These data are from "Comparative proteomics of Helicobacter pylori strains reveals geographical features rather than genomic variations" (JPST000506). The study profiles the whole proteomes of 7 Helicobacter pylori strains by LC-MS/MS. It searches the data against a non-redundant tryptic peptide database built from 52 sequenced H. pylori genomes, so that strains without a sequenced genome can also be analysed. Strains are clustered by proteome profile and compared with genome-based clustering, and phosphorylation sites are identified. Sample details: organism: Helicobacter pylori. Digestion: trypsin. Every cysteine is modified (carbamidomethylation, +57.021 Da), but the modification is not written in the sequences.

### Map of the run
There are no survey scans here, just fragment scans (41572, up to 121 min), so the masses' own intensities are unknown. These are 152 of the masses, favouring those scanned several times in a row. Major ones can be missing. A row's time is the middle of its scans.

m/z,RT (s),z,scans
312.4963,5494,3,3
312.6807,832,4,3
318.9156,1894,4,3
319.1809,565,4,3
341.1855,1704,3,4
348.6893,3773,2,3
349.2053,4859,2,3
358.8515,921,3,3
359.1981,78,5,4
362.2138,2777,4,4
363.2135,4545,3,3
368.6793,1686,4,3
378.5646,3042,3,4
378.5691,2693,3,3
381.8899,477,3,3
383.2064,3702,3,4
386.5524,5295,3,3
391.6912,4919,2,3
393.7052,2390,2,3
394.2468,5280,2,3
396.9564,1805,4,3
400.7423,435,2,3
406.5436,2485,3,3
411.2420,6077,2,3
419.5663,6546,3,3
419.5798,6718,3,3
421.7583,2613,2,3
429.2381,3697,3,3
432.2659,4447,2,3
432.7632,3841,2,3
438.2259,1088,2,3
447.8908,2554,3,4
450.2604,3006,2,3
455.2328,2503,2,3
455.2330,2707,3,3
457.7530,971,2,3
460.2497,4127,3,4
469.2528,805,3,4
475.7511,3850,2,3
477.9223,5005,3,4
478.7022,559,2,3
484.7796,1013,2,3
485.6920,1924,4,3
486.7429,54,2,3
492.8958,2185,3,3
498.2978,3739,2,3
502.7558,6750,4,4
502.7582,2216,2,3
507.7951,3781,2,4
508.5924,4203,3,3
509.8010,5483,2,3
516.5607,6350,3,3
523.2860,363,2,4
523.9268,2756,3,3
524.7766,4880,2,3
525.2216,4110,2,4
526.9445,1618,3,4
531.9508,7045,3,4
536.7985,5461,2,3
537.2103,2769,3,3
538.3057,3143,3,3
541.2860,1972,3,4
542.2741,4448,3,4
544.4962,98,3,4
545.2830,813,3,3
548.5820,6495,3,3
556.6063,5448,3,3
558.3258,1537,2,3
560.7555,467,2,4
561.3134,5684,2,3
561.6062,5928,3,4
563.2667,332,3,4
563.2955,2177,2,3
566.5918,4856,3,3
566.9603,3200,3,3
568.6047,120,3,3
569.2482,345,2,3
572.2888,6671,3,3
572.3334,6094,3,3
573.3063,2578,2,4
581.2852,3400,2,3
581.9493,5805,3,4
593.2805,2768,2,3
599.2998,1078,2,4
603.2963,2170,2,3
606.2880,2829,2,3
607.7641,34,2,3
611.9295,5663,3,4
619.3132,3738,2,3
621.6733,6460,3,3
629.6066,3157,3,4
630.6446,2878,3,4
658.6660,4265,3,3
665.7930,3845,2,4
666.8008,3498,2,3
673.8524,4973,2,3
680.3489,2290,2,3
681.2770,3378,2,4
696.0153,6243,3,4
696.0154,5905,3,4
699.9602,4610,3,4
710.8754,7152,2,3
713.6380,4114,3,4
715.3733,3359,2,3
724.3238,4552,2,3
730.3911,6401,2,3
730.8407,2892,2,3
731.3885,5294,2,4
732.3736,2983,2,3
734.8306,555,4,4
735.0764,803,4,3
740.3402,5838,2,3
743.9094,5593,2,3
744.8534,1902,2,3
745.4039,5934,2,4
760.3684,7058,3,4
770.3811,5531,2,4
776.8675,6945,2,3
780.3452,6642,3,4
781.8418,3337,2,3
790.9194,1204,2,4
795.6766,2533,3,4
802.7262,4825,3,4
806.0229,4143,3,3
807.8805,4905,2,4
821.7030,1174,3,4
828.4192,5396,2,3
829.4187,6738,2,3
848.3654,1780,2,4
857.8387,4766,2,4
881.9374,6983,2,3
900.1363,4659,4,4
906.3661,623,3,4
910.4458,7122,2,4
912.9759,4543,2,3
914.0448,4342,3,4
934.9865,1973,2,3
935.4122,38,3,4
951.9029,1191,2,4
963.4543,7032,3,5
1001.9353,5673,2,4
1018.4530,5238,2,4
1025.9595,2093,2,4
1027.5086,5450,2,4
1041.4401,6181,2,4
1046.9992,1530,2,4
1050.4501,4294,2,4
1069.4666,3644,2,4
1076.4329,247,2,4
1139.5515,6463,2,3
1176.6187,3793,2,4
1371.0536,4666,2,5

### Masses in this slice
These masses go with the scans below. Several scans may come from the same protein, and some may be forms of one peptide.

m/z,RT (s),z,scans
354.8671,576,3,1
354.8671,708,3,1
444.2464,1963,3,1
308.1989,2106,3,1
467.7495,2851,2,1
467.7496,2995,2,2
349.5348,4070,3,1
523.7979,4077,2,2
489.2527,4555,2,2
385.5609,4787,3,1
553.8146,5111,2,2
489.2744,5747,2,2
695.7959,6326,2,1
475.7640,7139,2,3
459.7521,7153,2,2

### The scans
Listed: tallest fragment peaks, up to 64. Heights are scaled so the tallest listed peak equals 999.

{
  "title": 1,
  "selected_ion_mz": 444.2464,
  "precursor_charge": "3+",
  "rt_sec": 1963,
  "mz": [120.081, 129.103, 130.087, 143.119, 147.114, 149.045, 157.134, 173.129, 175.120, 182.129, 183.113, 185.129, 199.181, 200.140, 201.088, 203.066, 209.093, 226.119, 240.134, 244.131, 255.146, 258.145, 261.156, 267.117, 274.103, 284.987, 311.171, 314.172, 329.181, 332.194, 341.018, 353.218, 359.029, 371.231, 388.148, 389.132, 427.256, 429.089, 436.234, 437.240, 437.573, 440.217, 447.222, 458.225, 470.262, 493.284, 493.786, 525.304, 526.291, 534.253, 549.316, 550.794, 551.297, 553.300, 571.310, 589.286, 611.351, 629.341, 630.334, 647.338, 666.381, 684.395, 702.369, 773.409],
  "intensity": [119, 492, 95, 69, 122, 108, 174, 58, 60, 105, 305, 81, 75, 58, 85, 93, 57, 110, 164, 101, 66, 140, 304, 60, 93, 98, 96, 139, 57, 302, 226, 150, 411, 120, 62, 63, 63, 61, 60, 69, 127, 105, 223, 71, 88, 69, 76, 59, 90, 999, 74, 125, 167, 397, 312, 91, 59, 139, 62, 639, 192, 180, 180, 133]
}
Best candidate: EKAELIISDANK
Reliability: 99%
Protein: ATP synthase subunit b (atpF, Q9ZK77)
Peak identities: 129.103: y1-H2O | 130.087: y1-NH3 | 147.114: y1 | 200.140: KA internal | 201.088: AE internal | 203.066: SD internal | 240.134: b2-H2O | 244.131: y2-NH3 | 258.145: b2 | 261.156: y2 | 274.103: SDA internal | 311.171: b3-H2O | 314.172: AEL internal | 329.181: b3 | 332.194: y3 | 388.148: SDAN internal | 427.256: AELI internal | 440.217: b4-H2O | 447.222: y4 | 458.225: b4 | 534.253: y5 | 553.300: b5-H2O | 571.310: b5 | 647.338: y6 | 666.381: b6-H2O | 684.395: b6

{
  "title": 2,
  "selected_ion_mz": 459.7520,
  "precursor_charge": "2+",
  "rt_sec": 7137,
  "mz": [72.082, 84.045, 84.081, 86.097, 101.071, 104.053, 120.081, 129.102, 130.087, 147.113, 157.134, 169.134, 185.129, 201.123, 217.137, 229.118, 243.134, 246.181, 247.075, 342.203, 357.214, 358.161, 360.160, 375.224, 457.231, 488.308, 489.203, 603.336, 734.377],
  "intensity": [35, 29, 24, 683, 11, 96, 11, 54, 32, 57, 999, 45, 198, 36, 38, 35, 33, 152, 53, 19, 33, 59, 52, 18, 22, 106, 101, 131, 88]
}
Best candidate: ALMDLEVK
Reliability: 99%
Protein: ATP synthase subunit b (atpF, Q9ZK77)
Peak identities: 72.082: imm(V) | 84.045: imm(E-H2O) | 84.081: imm(K-NH3) | 86.097: imm(L/I) | 104.053: imm(M) | 129.102: y1-H2O | 130.087: y1-NH3 | 147.113: y1 | 157.134: a2 | 185.129: b2 | 201.123: DL-CO internal | 229.118: DL internal | 243.134: LE internal | 246.181: y2 | 247.075: MD internal | 342.203: LEV internal | 357.214: y3-H2O | 358.161: DLE internal | 360.160: LMD internal | 375.224: y3 | 457.231: DLEV internal | 488.308: y4 | 489.203: MDLE internal | 603.336: y5 | 734.377: y6

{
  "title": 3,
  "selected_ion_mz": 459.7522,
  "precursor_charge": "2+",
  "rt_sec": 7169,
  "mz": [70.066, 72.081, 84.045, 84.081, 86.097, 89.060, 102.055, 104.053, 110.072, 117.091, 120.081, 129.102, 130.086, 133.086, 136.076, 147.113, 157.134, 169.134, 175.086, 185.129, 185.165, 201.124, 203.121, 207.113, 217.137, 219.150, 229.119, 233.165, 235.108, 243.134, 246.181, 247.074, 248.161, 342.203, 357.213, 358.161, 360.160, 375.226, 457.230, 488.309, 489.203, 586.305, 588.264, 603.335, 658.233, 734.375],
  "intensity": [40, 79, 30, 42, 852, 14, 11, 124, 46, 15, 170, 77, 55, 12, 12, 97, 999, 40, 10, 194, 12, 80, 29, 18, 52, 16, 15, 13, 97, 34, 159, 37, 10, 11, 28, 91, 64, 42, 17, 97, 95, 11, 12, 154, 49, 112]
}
Same precursor as scan 2. The peaks in common include scan 2's b2, y1, y2, y3, y4, y5 and y6.
Best candidate: ALMDLEVK
Reliability: 99%
Protein: ATP synthase subunit b (atpF, Q9ZK77)
Peak identities: 72.081: imm(V) | 84.045: imm(E-H2O) | 84.081: imm(K-NH3) | 86.097: imm(L/I) | 102.055: imm(E) | 104.053: imm(M) | 129.102: y1-H2O | 130.086: y1-NH3 | 147.113: y1 | 157.134: a2 | 185.129: b2 | 201.124: DL-CO internal | 229.119: DL internal | 243.134: LE internal | 246.181: y2 | 247.074: MD internal | 342.203: LEV internal | 357.213: y3-H2O | 358.161: DLE internal | 360.160: LMD internal | 375.226: y3 | 457.230: DLEV internal | 488.309: y4 | 489.203: MDLE internal | 586.305: y5-NH3 | 603.335: y5 | 734.375: y6

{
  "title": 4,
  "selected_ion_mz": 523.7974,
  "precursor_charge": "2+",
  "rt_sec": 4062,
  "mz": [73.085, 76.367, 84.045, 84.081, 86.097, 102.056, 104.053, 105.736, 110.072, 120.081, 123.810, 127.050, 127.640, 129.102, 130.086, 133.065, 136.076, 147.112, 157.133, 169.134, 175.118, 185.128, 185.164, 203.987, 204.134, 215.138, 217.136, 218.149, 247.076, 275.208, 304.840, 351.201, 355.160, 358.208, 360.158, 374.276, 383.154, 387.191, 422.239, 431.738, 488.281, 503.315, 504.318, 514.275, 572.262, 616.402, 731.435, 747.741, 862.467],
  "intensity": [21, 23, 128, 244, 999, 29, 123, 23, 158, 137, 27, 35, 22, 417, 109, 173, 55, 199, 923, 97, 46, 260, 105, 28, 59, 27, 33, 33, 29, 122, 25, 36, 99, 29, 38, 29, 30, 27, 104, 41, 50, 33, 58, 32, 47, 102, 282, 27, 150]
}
Against scan 3, the neutral mass is about 128.09 Da heavier. Recurring here: that scan's b2 and y1. Moved by the same mass: that scan's y2 to 374.276 (y3 here), y3 to 503.315 (y4 here), y4 to 616.402 (y5 here), y5 to 731.435 (y6 here), y6 to 862.467 (y7 here).
Best candidate: ALMDLEVKK
Reliability: 99%
Protein: ATP synthase subunit b (atpF, Q9ZK77)
Peak identities: 84.045: imm(E-H2O) | 84.081: imm(K-NH3) | 86.097: imm(L/I) | 102.056: imm(E) | 104.053: imm(M) | 129.102: y1-H2O | 130.086: y1-NH3 | 147.112: y1 | 157.133: a2 | 185.128: b2 | 247.076: MD internal | 275.208: y2 | 360.158: LMD internal | 374.276: y3 | 431.738: y7++ | 488.281: y8++ | 503.315: y4 | 616.402: y5 | 731.435: y6 | 862.467: y7

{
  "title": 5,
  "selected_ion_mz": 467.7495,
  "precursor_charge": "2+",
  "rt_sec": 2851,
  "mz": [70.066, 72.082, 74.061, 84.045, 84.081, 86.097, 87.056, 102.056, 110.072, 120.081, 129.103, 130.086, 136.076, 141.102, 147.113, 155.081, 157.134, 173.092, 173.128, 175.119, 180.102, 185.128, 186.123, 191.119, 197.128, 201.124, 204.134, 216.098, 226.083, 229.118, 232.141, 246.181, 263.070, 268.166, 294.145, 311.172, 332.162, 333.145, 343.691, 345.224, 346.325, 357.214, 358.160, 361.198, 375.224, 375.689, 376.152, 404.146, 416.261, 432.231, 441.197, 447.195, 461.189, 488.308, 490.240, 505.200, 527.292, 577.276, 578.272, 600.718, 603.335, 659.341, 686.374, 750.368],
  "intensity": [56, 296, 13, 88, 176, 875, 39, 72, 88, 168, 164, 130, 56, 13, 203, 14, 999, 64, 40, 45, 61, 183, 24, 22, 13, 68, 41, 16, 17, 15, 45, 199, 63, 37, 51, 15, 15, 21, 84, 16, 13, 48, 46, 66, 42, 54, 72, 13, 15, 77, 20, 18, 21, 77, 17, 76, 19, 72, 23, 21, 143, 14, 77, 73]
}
Against scan 3, the neutral mass is about 15.99 Da heavier. Recurring here: scan 3's b2, y1, y2, y3, y4 and y5. Moved by the same mass: that scan's y6 to 750.368.
Best candidate: ALM[Oxidation]DLEVK
Reliability: 99%
Protein: ATP synthase subunit b (atpF, Q9ZK77)
Peak identities: 72.082: imm(V) | 84.045: imm(E-H2O) | 84.081: imm(K-NH3) | 86.097: imm(L/I) | 102.056: imm(E) | 129.103: y1-H2O | 130.086: y1-NH3 | 147.113: y1 | 157.134: a2 | 185.128: b2 | 201.124: DL-CO internal | 229.118: DL internal | 246.181: y2 | 263.070: M[Oxidation]D internal | 268.166: b3-CH4SO | 332.162: b3 | 343.691: y6-CH4SO++ | 357.214: y3-H2O | 358.160: DLE internal | 375.224: y3 | 375.689: y6++ | 376.152: LM[Oxidation]D internal | 432.231: y7++ | 447.195: b4 | 488.308: y4 | 505.200: M[Oxidation]DLE internal | 603.335: y5 | 686.374: y6-CH4SO | 750.368: y6

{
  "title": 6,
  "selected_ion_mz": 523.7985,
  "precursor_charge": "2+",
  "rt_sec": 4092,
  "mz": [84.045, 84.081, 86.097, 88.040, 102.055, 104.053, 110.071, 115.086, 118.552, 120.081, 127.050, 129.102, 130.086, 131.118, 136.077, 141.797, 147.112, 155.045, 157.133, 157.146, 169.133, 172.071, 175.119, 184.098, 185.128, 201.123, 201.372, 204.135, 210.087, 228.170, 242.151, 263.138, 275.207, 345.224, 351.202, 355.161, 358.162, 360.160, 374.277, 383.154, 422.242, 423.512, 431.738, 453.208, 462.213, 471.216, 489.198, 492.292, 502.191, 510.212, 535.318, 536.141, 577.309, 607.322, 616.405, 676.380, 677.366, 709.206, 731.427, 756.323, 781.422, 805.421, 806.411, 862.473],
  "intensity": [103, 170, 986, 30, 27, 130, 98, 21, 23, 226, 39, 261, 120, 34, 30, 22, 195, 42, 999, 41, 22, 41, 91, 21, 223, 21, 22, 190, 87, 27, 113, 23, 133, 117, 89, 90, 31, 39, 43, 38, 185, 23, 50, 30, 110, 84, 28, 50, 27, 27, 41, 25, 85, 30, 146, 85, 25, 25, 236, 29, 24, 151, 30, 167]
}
The same precursor as scan 4. Shared peaks include that scan's b2, y1, y2, y3, y5, y6, y7 and y7++.
Best candidate: ALMDLEVKK
Reliability: 99%
Protein: ATP synthase subunit b (atpF, Q9ZK77)
Peak identities: 84.045: imm(E-H2O) | 84.081: imm(K-NH3) | 86.097: imm(L/I) | 88.040: imm(D) | 102.055: imm(E) | 104.053: imm(M) | 129.102: y1-H2O | 130.086: y1-NH3 | 147.112: y1 | 157.133: a2 | 185.128: b2 | 228.170: VK internal | 275.207: y2 | 358.162: DLE internal | 360.160: LMD internal | 374.277: y3 | 431.738: y7++ | 489.198: MDLE internal | 616.405: y5 | 731.427: y6 | 862.473: y7

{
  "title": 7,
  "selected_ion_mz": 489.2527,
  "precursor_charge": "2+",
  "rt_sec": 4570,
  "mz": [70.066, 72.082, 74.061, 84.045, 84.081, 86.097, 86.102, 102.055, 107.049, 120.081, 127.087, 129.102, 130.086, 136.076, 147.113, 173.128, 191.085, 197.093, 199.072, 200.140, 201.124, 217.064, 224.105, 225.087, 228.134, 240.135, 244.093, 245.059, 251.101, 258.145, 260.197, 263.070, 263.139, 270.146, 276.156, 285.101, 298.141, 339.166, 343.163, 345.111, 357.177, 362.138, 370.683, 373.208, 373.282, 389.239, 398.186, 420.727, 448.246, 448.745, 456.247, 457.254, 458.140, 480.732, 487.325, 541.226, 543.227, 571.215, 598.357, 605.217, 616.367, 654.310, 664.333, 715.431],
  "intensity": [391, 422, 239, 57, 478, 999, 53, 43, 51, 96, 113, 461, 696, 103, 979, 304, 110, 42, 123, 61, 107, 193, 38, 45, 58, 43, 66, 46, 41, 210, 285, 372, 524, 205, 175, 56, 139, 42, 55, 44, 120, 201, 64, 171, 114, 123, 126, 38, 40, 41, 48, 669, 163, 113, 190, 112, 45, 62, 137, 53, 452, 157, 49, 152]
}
Best candidate: M[Oxidation]DVENLIK
Reliability: 99%
Protein: ATP synthase subunit b (atpF, Q9ZK77)
Peak identities: 72.082: imm(V) | 84.045: imm(E-H2O) | 84.081: imm(K-NH3) | 86.097: imm(L/I) | 102.055: imm(E) | 129.102: y1-H2O | 130.086: y1-NH3 | 147.113: y1 | 199.072: b2-CH4SO | 200.140: NL-CO internal | 228.134: NL internal | 244.093: EN internal | 245.059: b2-H2O | 260.197: y2 | 263.070: b2 | 298.141: b3-CH4SO | 339.166: ENL-H2O internal | 343.163: VEN internal | 357.177: ENL internal | 362.138: b3 | 373.282: y3 | 456.247: VENL internal | 457.254: prec-CH4SO++ | 487.325: y4 | 541.226: b5-CH4SO | 598.357: y5-H2O | 616.367: y5 | 654.310: b6-CH4SO | 715.431: y6

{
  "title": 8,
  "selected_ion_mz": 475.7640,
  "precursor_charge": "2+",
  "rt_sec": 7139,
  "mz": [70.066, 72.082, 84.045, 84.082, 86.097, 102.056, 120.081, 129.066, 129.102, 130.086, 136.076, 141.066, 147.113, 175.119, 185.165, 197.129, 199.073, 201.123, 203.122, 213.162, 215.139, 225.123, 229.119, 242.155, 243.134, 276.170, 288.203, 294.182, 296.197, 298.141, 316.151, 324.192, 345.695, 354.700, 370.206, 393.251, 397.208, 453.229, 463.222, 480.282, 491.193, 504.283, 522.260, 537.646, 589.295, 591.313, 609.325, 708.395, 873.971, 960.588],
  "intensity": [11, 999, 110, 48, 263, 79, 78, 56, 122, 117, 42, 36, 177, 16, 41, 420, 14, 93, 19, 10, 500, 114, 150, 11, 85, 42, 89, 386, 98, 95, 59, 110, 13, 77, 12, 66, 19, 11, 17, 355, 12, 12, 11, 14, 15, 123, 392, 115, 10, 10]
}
Best candidate: ELVESVFK
Reliability: 99%
Protein: ATP synthase subunit b (atpF, Q9ZK77)
Peak identities: 72.082: imm(V) | 84.045: imm(E-H2O) | 84.082: imm(K-NH3) | 86.097: imm(L/I) | 102.056: a1 | 120.081: imm(F) | 129.102: y1-H2O | 130.086: y1-NH3 | 147.113: y1 | 185.165: LV-CO internal | 201.123: VE-CO internal | 213.162: LV internal | 215.139: a2 | 225.123: b2-H2O | 229.119: VE internal | 243.134: b2 | 276.170: y2-H2O | 294.182: y2 | 298.141: VES-H2O internal | 316.151: VES internal | 324.192: b3-H2O | 345.695: y6-H2O++ | 354.700: y6++ | 393.251: y3 | 463.222: ESVF internal | 480.282: y4 | 591.313: y5-H2O | 609.325: y5 | 708.395: y6

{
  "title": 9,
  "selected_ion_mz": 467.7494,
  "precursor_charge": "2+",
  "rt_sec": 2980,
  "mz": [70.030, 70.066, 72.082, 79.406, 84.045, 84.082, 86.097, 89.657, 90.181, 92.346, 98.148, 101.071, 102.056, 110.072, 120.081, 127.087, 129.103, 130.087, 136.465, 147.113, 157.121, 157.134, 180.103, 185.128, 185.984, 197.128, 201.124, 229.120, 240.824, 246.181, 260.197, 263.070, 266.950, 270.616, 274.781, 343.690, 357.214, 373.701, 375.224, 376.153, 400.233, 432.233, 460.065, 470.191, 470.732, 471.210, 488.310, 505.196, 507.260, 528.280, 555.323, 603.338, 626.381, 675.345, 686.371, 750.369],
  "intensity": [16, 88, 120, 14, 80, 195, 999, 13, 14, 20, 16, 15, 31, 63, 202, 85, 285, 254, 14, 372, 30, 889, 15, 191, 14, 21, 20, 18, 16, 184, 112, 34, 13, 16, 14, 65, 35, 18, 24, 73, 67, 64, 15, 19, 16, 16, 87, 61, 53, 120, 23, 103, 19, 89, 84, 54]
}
The same precursor as scan 5, but 2 min later. Shared peaks include scan 5's b2, y1, y2, y3, y4, y5, y6 and y7++.
Best candidate: ALM[Oxidation]DLEVK
Reliability: 99%
Protein: ATP synthase subunit b (atpF, Q9ZK77)
Peak identities: 72.082: imm(V) | 84.045: imm(E-H2O) | 84.082: imm(K-NH3) | 86.097: imm(L/I) | 102.056: imm(E) | 129.103: y1-H2O | 130.087: y1-NH3 | 147.113: y1 | 157.134: a2 | 185.128: b2 | 201.124: DL-CO internal | 229.120: DL internal | 246.181: y2 | 263.070: M[Oxidation]D internal | 357.214: y3-H2O | 375.224: y3 | 376.153: LM[Oxidation]D internal | 400.233: y7-CH4SO++ | 432.233: y7++ | 488.310: y4 | 505.196: M[Oxidation]DLE internal | 603.338: y5 | 686.371: y6-CH4SO | 750.369: y6

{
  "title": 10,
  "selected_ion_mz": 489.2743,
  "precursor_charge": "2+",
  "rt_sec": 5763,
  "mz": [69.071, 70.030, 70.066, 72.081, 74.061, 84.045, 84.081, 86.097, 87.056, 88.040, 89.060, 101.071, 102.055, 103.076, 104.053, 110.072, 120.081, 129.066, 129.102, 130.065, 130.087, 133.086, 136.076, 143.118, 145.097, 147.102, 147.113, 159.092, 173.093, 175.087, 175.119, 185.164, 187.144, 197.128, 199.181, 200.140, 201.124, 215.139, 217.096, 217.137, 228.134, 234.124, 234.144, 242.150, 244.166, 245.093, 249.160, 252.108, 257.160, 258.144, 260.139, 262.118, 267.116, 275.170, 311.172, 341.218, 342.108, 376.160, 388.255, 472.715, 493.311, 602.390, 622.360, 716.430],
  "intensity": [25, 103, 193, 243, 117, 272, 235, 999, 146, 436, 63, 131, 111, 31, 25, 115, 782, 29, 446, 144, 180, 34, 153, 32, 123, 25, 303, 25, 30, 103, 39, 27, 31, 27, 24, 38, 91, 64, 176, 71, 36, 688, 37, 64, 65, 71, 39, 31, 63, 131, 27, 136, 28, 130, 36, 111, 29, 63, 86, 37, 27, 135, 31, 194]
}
Best candidate: NFNLTIQK
Reliability: 98%
Protein: Multidrug transporter (BB406_02695, A0A083YGM0)
Peak identities: 74.061: imm(T) | 84.045: imm(Q-NH3) | 84.081: imm(K-NH3) | 86.097: imm(L/I) | 87.056: a1 | 101.071: imm(Q) | 120.081: imm(F) | 129.102: y1-H2O | 130.087: y1-NH3 | 147.113: y1 | 187.144: LT-CO internal | 197.128: LT-H2O internal | 200.140: NL-CO internal | 215.139: LT internal | 228.134: NL internal | 234.124: a2 | 242.150: IQ internal | 245.093: b2-NH3 | 257.160: y2-H2O | 258.144: y2-NH3 | 262.118: b2 | 275.170: y2 | 376.160: b3 | 388.255: y3 | 602.390: y5 | 716.430: y6

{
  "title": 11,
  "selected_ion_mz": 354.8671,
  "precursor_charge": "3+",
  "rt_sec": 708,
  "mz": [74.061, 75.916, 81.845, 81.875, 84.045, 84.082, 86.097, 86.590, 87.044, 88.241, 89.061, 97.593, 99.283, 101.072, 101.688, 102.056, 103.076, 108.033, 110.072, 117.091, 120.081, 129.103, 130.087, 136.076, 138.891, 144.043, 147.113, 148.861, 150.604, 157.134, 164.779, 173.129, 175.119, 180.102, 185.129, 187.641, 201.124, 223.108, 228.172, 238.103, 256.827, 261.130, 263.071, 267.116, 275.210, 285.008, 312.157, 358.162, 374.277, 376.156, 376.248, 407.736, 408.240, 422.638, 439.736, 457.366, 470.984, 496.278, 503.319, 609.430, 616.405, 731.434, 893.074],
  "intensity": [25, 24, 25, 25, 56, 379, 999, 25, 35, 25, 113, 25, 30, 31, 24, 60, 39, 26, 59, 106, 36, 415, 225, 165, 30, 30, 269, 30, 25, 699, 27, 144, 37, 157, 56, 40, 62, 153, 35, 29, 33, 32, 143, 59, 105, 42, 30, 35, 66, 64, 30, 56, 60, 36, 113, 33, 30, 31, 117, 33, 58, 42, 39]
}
Against scan 6, the neutral mass is about 16.00 Da heavier. Recurring here: that scan's b2, y1, y2, y3, y5 and y6. Shifted by that mass, divided by the ion's charge: that scan's y7++ to 439.736.
Best candidate: ALM[Oxidation]DLEVKK
Reliability: 98%
Protein: ATP synthase subunit b (atpF, Q9ZK77)
Peak identities: 74.061: y1++ | 84.045: imm(E-H2O) | 84.082: imm(K-NH3) | 86.097: imm(L/I) | 102.056: imm(E) | 129.103: y1-H2O | 130.087: y1-NH3 | 147.113: y1 | 157.134: a2 | 185.129: b2 | 187.641: y3++ | 228.172: VK internal | 261.130: LM[Oxidation] internal | 263.071: M[Oxidation]D internal | 275.210: y2 | 358.162: DLE internal | 374.277: y3 | 376.156: LM[Oxidation]D internal | 407.736: y7-CH4SO++ | 439.736: y7++ | 496.278: y8++ | 503.319: y4 | 616.405: y5 | 731.434: y6

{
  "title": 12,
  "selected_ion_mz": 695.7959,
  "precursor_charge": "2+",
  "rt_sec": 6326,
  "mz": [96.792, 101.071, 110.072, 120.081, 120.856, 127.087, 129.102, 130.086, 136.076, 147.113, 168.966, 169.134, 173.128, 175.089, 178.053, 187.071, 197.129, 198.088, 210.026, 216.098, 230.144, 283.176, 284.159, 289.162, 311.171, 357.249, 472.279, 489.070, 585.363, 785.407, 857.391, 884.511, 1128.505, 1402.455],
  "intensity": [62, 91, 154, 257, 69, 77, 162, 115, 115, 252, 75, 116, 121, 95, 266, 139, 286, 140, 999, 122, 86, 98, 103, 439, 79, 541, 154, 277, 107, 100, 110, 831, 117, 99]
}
Best candidate: unassigned

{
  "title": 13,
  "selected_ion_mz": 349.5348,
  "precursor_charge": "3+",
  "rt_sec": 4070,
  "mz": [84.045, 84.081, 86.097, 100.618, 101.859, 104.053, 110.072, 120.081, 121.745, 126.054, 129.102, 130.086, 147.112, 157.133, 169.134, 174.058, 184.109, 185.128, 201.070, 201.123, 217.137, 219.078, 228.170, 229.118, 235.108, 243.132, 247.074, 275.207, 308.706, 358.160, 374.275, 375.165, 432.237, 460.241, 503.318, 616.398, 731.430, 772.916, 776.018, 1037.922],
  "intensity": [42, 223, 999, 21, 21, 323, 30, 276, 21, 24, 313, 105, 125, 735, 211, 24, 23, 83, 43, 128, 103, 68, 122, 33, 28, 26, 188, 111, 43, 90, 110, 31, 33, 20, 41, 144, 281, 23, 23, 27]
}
Same neutral mass as scan 6, in a different charge state and at about the same time. Shared peaks include scan 6's b2, y1, y2, y3, y5 and y6.
Best candidate: ALMDLEVKK
Reliability: 99%
Protein: ATP synthase subunit b (atpF, Q9ZK77)
Peak identities: 84.045: imm(E-H2O) | 84.081: imm(K-NH3) | 86.097: imm(L/I) | 104.053: imm(M) | 129.102: y1-H2O | 130.086: y1-NH3 | 147.112: y1 | 157.133: a2 | 185.128: b2 | 201.123: DL-CO internal | 219.078: MD-CO internal | 228.170: VK internal | 229.118: DL internal | 243.132: LE internal | 247.074: MD internal | 275.207: y2 | 308.706: y5++ | 358.160: DLE internal | 374.275: y3 | 503.318: y4 | 616.398: y5 | 731.430: y6

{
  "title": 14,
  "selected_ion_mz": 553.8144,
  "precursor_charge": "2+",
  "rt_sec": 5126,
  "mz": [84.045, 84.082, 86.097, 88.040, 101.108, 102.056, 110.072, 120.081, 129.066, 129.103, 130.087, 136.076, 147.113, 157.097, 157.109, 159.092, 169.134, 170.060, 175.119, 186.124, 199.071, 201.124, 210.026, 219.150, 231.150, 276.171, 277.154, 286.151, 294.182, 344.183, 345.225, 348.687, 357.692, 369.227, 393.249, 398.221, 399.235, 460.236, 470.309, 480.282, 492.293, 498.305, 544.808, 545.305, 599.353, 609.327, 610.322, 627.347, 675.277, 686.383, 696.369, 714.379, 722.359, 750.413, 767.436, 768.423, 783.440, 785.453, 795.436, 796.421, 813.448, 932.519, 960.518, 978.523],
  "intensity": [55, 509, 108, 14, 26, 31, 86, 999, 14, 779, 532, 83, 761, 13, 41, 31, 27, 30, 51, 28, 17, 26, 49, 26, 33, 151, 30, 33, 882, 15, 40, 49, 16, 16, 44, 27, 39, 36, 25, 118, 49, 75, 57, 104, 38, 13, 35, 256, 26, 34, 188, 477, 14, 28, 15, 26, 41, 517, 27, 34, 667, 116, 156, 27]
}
Relative to scan 8, the neutral mass is about 156.10 Da heavier. Shared peaks include that scan's y1, y2, y3, y4 and y5. Shifted by that mass: scan 8's b2 to 399.235 (b3 here).
Best candidate: RELVESVFK
Reliability: 99%
Protein: ATP synthase subunit b (atpF, Q9ZK77)
Peak identities: 84.045: imm(E-H2O) | 84.082: imm(K-NH3) | 86.097: imm(L/I) | 101.108: imm(K) | 102.056: imm(E) | 120.081: imm(F) | 129.103: y1-H2O | 130.087: y1-NH3 | 147.113: y1 | 276.171: y2-H2O | 277.154: y2-NH3 | 286.151: b2 | 294.182: y2 | 348.687: b6-H2O++ | 357.692: b6++ | 393.249: y3 | 398.221: b7-H2O++ | 399.235: b3 | 470.309: a4 | 480.282: y4 | 498.305: b4 | 544.808: prec-H2O++ | 545.305: prec-NH3++ | 599.353: a5 | 609.327: y5 | 610.322: b5-NH3 | 627.347: b5 | 686.383: a6 | 696.369: b6-H2O | 714.379: b6 | 785.453: a7 | 795.436: b7-H2O | 796.421: b7-NH3 | 813.448: b7 | 932.519: a8 | 960.518: b8

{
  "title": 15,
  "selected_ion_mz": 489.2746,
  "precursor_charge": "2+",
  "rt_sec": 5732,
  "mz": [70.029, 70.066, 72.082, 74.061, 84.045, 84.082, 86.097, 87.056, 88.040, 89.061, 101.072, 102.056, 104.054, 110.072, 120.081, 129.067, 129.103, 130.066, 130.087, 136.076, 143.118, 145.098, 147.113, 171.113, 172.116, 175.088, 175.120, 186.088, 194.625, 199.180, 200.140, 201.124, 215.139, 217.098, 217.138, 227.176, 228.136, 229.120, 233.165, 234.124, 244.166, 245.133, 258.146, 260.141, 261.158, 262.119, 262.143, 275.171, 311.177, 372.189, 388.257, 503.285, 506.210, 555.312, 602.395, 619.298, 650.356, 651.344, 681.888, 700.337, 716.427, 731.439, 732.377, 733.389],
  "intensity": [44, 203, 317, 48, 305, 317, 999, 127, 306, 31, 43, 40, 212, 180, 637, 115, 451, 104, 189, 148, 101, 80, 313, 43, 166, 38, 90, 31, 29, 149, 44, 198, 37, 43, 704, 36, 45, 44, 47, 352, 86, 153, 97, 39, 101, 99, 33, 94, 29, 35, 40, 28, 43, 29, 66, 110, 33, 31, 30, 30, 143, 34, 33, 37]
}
Same precursor as scan 10. Shared peaks include that scan's b2, y1, y2, y3, y5 and y6.
Best candidate: NFNLTIQK
Reliability: 95%
Protein: Multidrug transporter (BB406_02695, A0A083YGM0)
Peak identities: 74.061: imm(T) | 84.045: imm(Q-NH3) | 84.082: imm(K-NH3) | 86.097: imm(L/I) | 87.056: a1 | 101.072: imm(Q) | 120.081: imm(F) | 129.103: y1-H2O | 130.087: y1-NH3 | 147.113: y1 | 234.124: a2 | 258.146: y2-NH3 | 262.119: b2 | 275.171: y2 | 388.257: y3 | 602.395: y5 | 716.427: y6

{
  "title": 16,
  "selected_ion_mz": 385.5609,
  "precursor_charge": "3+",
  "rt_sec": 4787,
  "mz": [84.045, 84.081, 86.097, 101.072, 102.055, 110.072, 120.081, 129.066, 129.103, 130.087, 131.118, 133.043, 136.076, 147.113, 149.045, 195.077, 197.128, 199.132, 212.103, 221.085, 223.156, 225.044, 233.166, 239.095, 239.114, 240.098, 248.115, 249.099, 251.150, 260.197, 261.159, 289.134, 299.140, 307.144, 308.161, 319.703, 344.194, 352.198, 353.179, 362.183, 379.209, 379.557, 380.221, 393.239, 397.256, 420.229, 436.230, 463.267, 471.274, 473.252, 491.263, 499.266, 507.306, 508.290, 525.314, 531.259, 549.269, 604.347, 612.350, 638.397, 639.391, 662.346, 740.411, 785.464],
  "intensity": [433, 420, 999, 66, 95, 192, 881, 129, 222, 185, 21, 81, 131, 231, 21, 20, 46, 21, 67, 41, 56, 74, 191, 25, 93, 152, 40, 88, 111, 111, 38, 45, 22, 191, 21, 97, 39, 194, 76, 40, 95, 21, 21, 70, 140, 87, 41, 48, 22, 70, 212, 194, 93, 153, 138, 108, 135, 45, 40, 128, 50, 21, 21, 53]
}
Best candidate: QQLFLQHIK
Reliability: 99%
Protein: Multidrug transporter (BB406_02695, A0A083YGM0)
Peak identities: 84.045: imm(Q-NH3) | 84.081: imm(K-NH3) | 86.097: imm(L/I) | 101.072: a1 | 110.072: imm(H) | 120.081: imm(F) | 129.103: y1-H2O | 130.087: y1-NH3 | 147.113: y1 | 199.132: y3++ | 223.156: HI-CO internal | 233.166: LF-CO internal | 239.114: b2-H2O | 240.098: b2-NH3 | 251.150: HI internal | 260.197: y2 | 261.159: LF internal | 319.703: y5++ | 352.198: b3-H2O | 353.179: b3-NH3 | 379.209: LQH internal | 379.557: prec-H2O+++ | 393.239: y6++ | 397.256: y3 | 499.266: b4-H2O | 507.306: y4-H2O | 508.290: y4-NH3 | 525.314: y4 | 612.350: b5-H2O | 638.397: y5 | 740.411: b6-H2O | 785.464: y6
Further peaks fit a co-eluting peptide: KAGSFLELCK, 3+, precursor 384.87. Ions: 307.144: y2 | 344.194: b4 | 420.229: y3 | 491.263: b5 | 549.269: y4 | 604.347: b6

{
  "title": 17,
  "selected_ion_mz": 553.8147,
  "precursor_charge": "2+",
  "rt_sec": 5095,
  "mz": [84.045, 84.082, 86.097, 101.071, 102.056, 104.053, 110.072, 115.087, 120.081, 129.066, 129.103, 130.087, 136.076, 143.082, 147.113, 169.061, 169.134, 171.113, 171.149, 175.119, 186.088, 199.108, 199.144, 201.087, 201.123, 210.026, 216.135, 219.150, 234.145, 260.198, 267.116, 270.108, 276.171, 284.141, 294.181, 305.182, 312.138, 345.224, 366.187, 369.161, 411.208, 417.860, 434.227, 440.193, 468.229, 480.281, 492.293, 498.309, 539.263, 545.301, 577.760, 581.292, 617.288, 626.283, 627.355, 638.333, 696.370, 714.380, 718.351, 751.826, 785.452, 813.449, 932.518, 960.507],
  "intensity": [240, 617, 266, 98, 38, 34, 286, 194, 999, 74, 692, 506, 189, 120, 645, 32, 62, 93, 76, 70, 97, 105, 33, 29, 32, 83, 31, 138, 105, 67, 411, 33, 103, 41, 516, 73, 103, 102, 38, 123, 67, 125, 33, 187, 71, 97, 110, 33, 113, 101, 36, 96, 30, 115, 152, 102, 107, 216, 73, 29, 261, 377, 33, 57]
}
Same precursor as scan 14. The peaks in common include that scan's b4, b5, b6, b7, b8, y1, y2 and y4.
Best candidate: RELVESVFK
Reliability: 99%
Protein: ATP synthase subunit b (atpF, Q9ZK77)
Peak identities: 84.045: imm(E-H2O) | 84.082: imm(K-NH3) | 86.097: imm(L/I) | 102.056: imm(E) | 120.081: imm(F) | 129.103: y1-H2O | 130.087: y1-NH3 | 147.113: y1 | 276.171: y2-H2O | 294.181: y2 | 480.281: y4 | 498.309: b4 | 545.301: prec-NH3++ | 627.355: b5 | 696.370: b6-H2O | 714.380: b6 | 785.452: a7 | 813.449: b7 | 932.518: y8-H2O | 960.507: b8

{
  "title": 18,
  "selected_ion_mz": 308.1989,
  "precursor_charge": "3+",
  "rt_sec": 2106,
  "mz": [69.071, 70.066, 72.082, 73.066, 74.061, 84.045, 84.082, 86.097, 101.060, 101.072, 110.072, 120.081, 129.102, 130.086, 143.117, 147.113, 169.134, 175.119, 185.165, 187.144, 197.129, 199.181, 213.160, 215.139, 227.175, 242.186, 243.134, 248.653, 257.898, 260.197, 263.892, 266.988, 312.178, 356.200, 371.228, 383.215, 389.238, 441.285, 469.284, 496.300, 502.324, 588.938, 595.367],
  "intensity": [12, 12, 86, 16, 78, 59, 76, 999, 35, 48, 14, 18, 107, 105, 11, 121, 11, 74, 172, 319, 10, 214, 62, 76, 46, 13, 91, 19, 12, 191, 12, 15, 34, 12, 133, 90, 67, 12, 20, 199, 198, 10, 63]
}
Best candidate: TLIVIAHR
Reliability: 99%
Protein: Multidrug transporter (BB406_02695, A0A083YGM0)
Peak identities: 72.082: imm(V) | 74.061: a1 | 86.097: imm(L/I) | 110.072: imm(H) | 175.119: y1 | 185.165: IV-CO internal | 187.144: a2 | 197.129: b2-H2O | 199.181: LI-CO internal | 213.160: IV internal | 215.139: b2 | 227.175: LI internal | 248.653: y4++ | 312.178: y2 | 383.215: y3 | 496.300: y4 | 595.367: y5

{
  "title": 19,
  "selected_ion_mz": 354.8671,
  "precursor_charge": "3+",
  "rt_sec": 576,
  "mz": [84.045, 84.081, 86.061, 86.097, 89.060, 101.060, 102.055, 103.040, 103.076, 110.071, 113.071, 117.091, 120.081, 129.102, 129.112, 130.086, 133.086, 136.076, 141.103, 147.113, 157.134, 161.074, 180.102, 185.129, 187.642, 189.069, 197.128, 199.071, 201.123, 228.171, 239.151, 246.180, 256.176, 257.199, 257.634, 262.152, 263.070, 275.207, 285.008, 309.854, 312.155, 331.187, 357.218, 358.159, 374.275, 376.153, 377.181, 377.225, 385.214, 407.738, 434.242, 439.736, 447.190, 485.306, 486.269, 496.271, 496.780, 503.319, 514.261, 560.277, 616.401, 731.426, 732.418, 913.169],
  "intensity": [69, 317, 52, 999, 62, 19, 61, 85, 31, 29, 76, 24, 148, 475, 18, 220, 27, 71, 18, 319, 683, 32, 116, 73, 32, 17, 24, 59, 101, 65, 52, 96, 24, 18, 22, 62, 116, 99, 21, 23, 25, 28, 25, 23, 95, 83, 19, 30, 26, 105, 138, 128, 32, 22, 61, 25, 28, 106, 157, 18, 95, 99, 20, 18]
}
The same precursor as scan 11, but 2 min earlier. Shared peaks include scan 11's y2, y3, y3++, y4, y5, y6, y7++ and y8++.
Best candidate: ALM[Oxidation]DLEVKK
Reliability: 98%
Protein: ATP synthase subunit b (atpF, Q9ZK77)
Peak identities: 84.045: imm(E-H2O) | 84.081: imm(K-NH3) | 86.097: imm(L/I) | 102.055: imm(E) | 129.102: y1-H2O | 130.086: y1-NH3 | 147.113: y1 | 157.134: a2 | 185.129: b2 | 187.642: y3++ | 228.171: VK internal | 257.199: y2-H2O | 263.070: M[Oxidation]D internal | 275.207: y2 | 331.187: y8+++ | 357.218: y6-H2O++ | 358.159: DLE internal | 374.275: y3 | 376.153: LM[Oxidation]D internal | 407.738: y7-CH4SO++ | 439.736: y7++ | 447.190: b4 | 485.306: y4-H2O | 496.271: y8++ | 503.319: y4 | 560.277: b5 | 616.401: y5 | 731.426: y6

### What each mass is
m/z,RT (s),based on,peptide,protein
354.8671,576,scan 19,ALM[Oxidation]DLEVKK,atpF
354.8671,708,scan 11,ALM[Oxidation]DLEVKK,atpF
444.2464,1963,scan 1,EKAELIISDANK,atpF
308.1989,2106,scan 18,TLIVIAHR,Multidrug transporter (A0A083YGM0)
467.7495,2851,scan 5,ALM[Oxidation]DLEVK,atpF
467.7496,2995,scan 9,ALM[Oxidation]DLEVK,atpF
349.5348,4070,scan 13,ALMDLEVKK,atpF
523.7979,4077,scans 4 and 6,ALMDLEVKK,atpF
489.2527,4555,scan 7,M[Oxidation]DVENLIK,atpF
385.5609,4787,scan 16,QQLFLQHIK,Multidrug transporter (A0A083YGM0)
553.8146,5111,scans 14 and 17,RELVESVFK,atpF
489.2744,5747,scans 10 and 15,NFNLTIQK,Multidrug transporter (A0A083YGM0)
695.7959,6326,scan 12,unknown,-
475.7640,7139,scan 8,ELVESVFK,atpF
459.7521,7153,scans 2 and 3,ALMDLEVK,atpF

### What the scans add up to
- Scans 1, 2, 3, 4, 5, 6, 7, 8, 9, 11, 13, 14, 17 and 19: 6 peptides of ATP synthase subunit b (atpF, Q9ZK77). These scans cover residues 92-103, 118-125, 129-137 and 140-148 of its 171 residues.
- Scans 10, 15, 16 and 18: 3 peptides of Multidrug transporter (BB406_02695, A0A083YGM0). These scans cover residues 127-135, 383-390 and 550-557 of its 578 residues.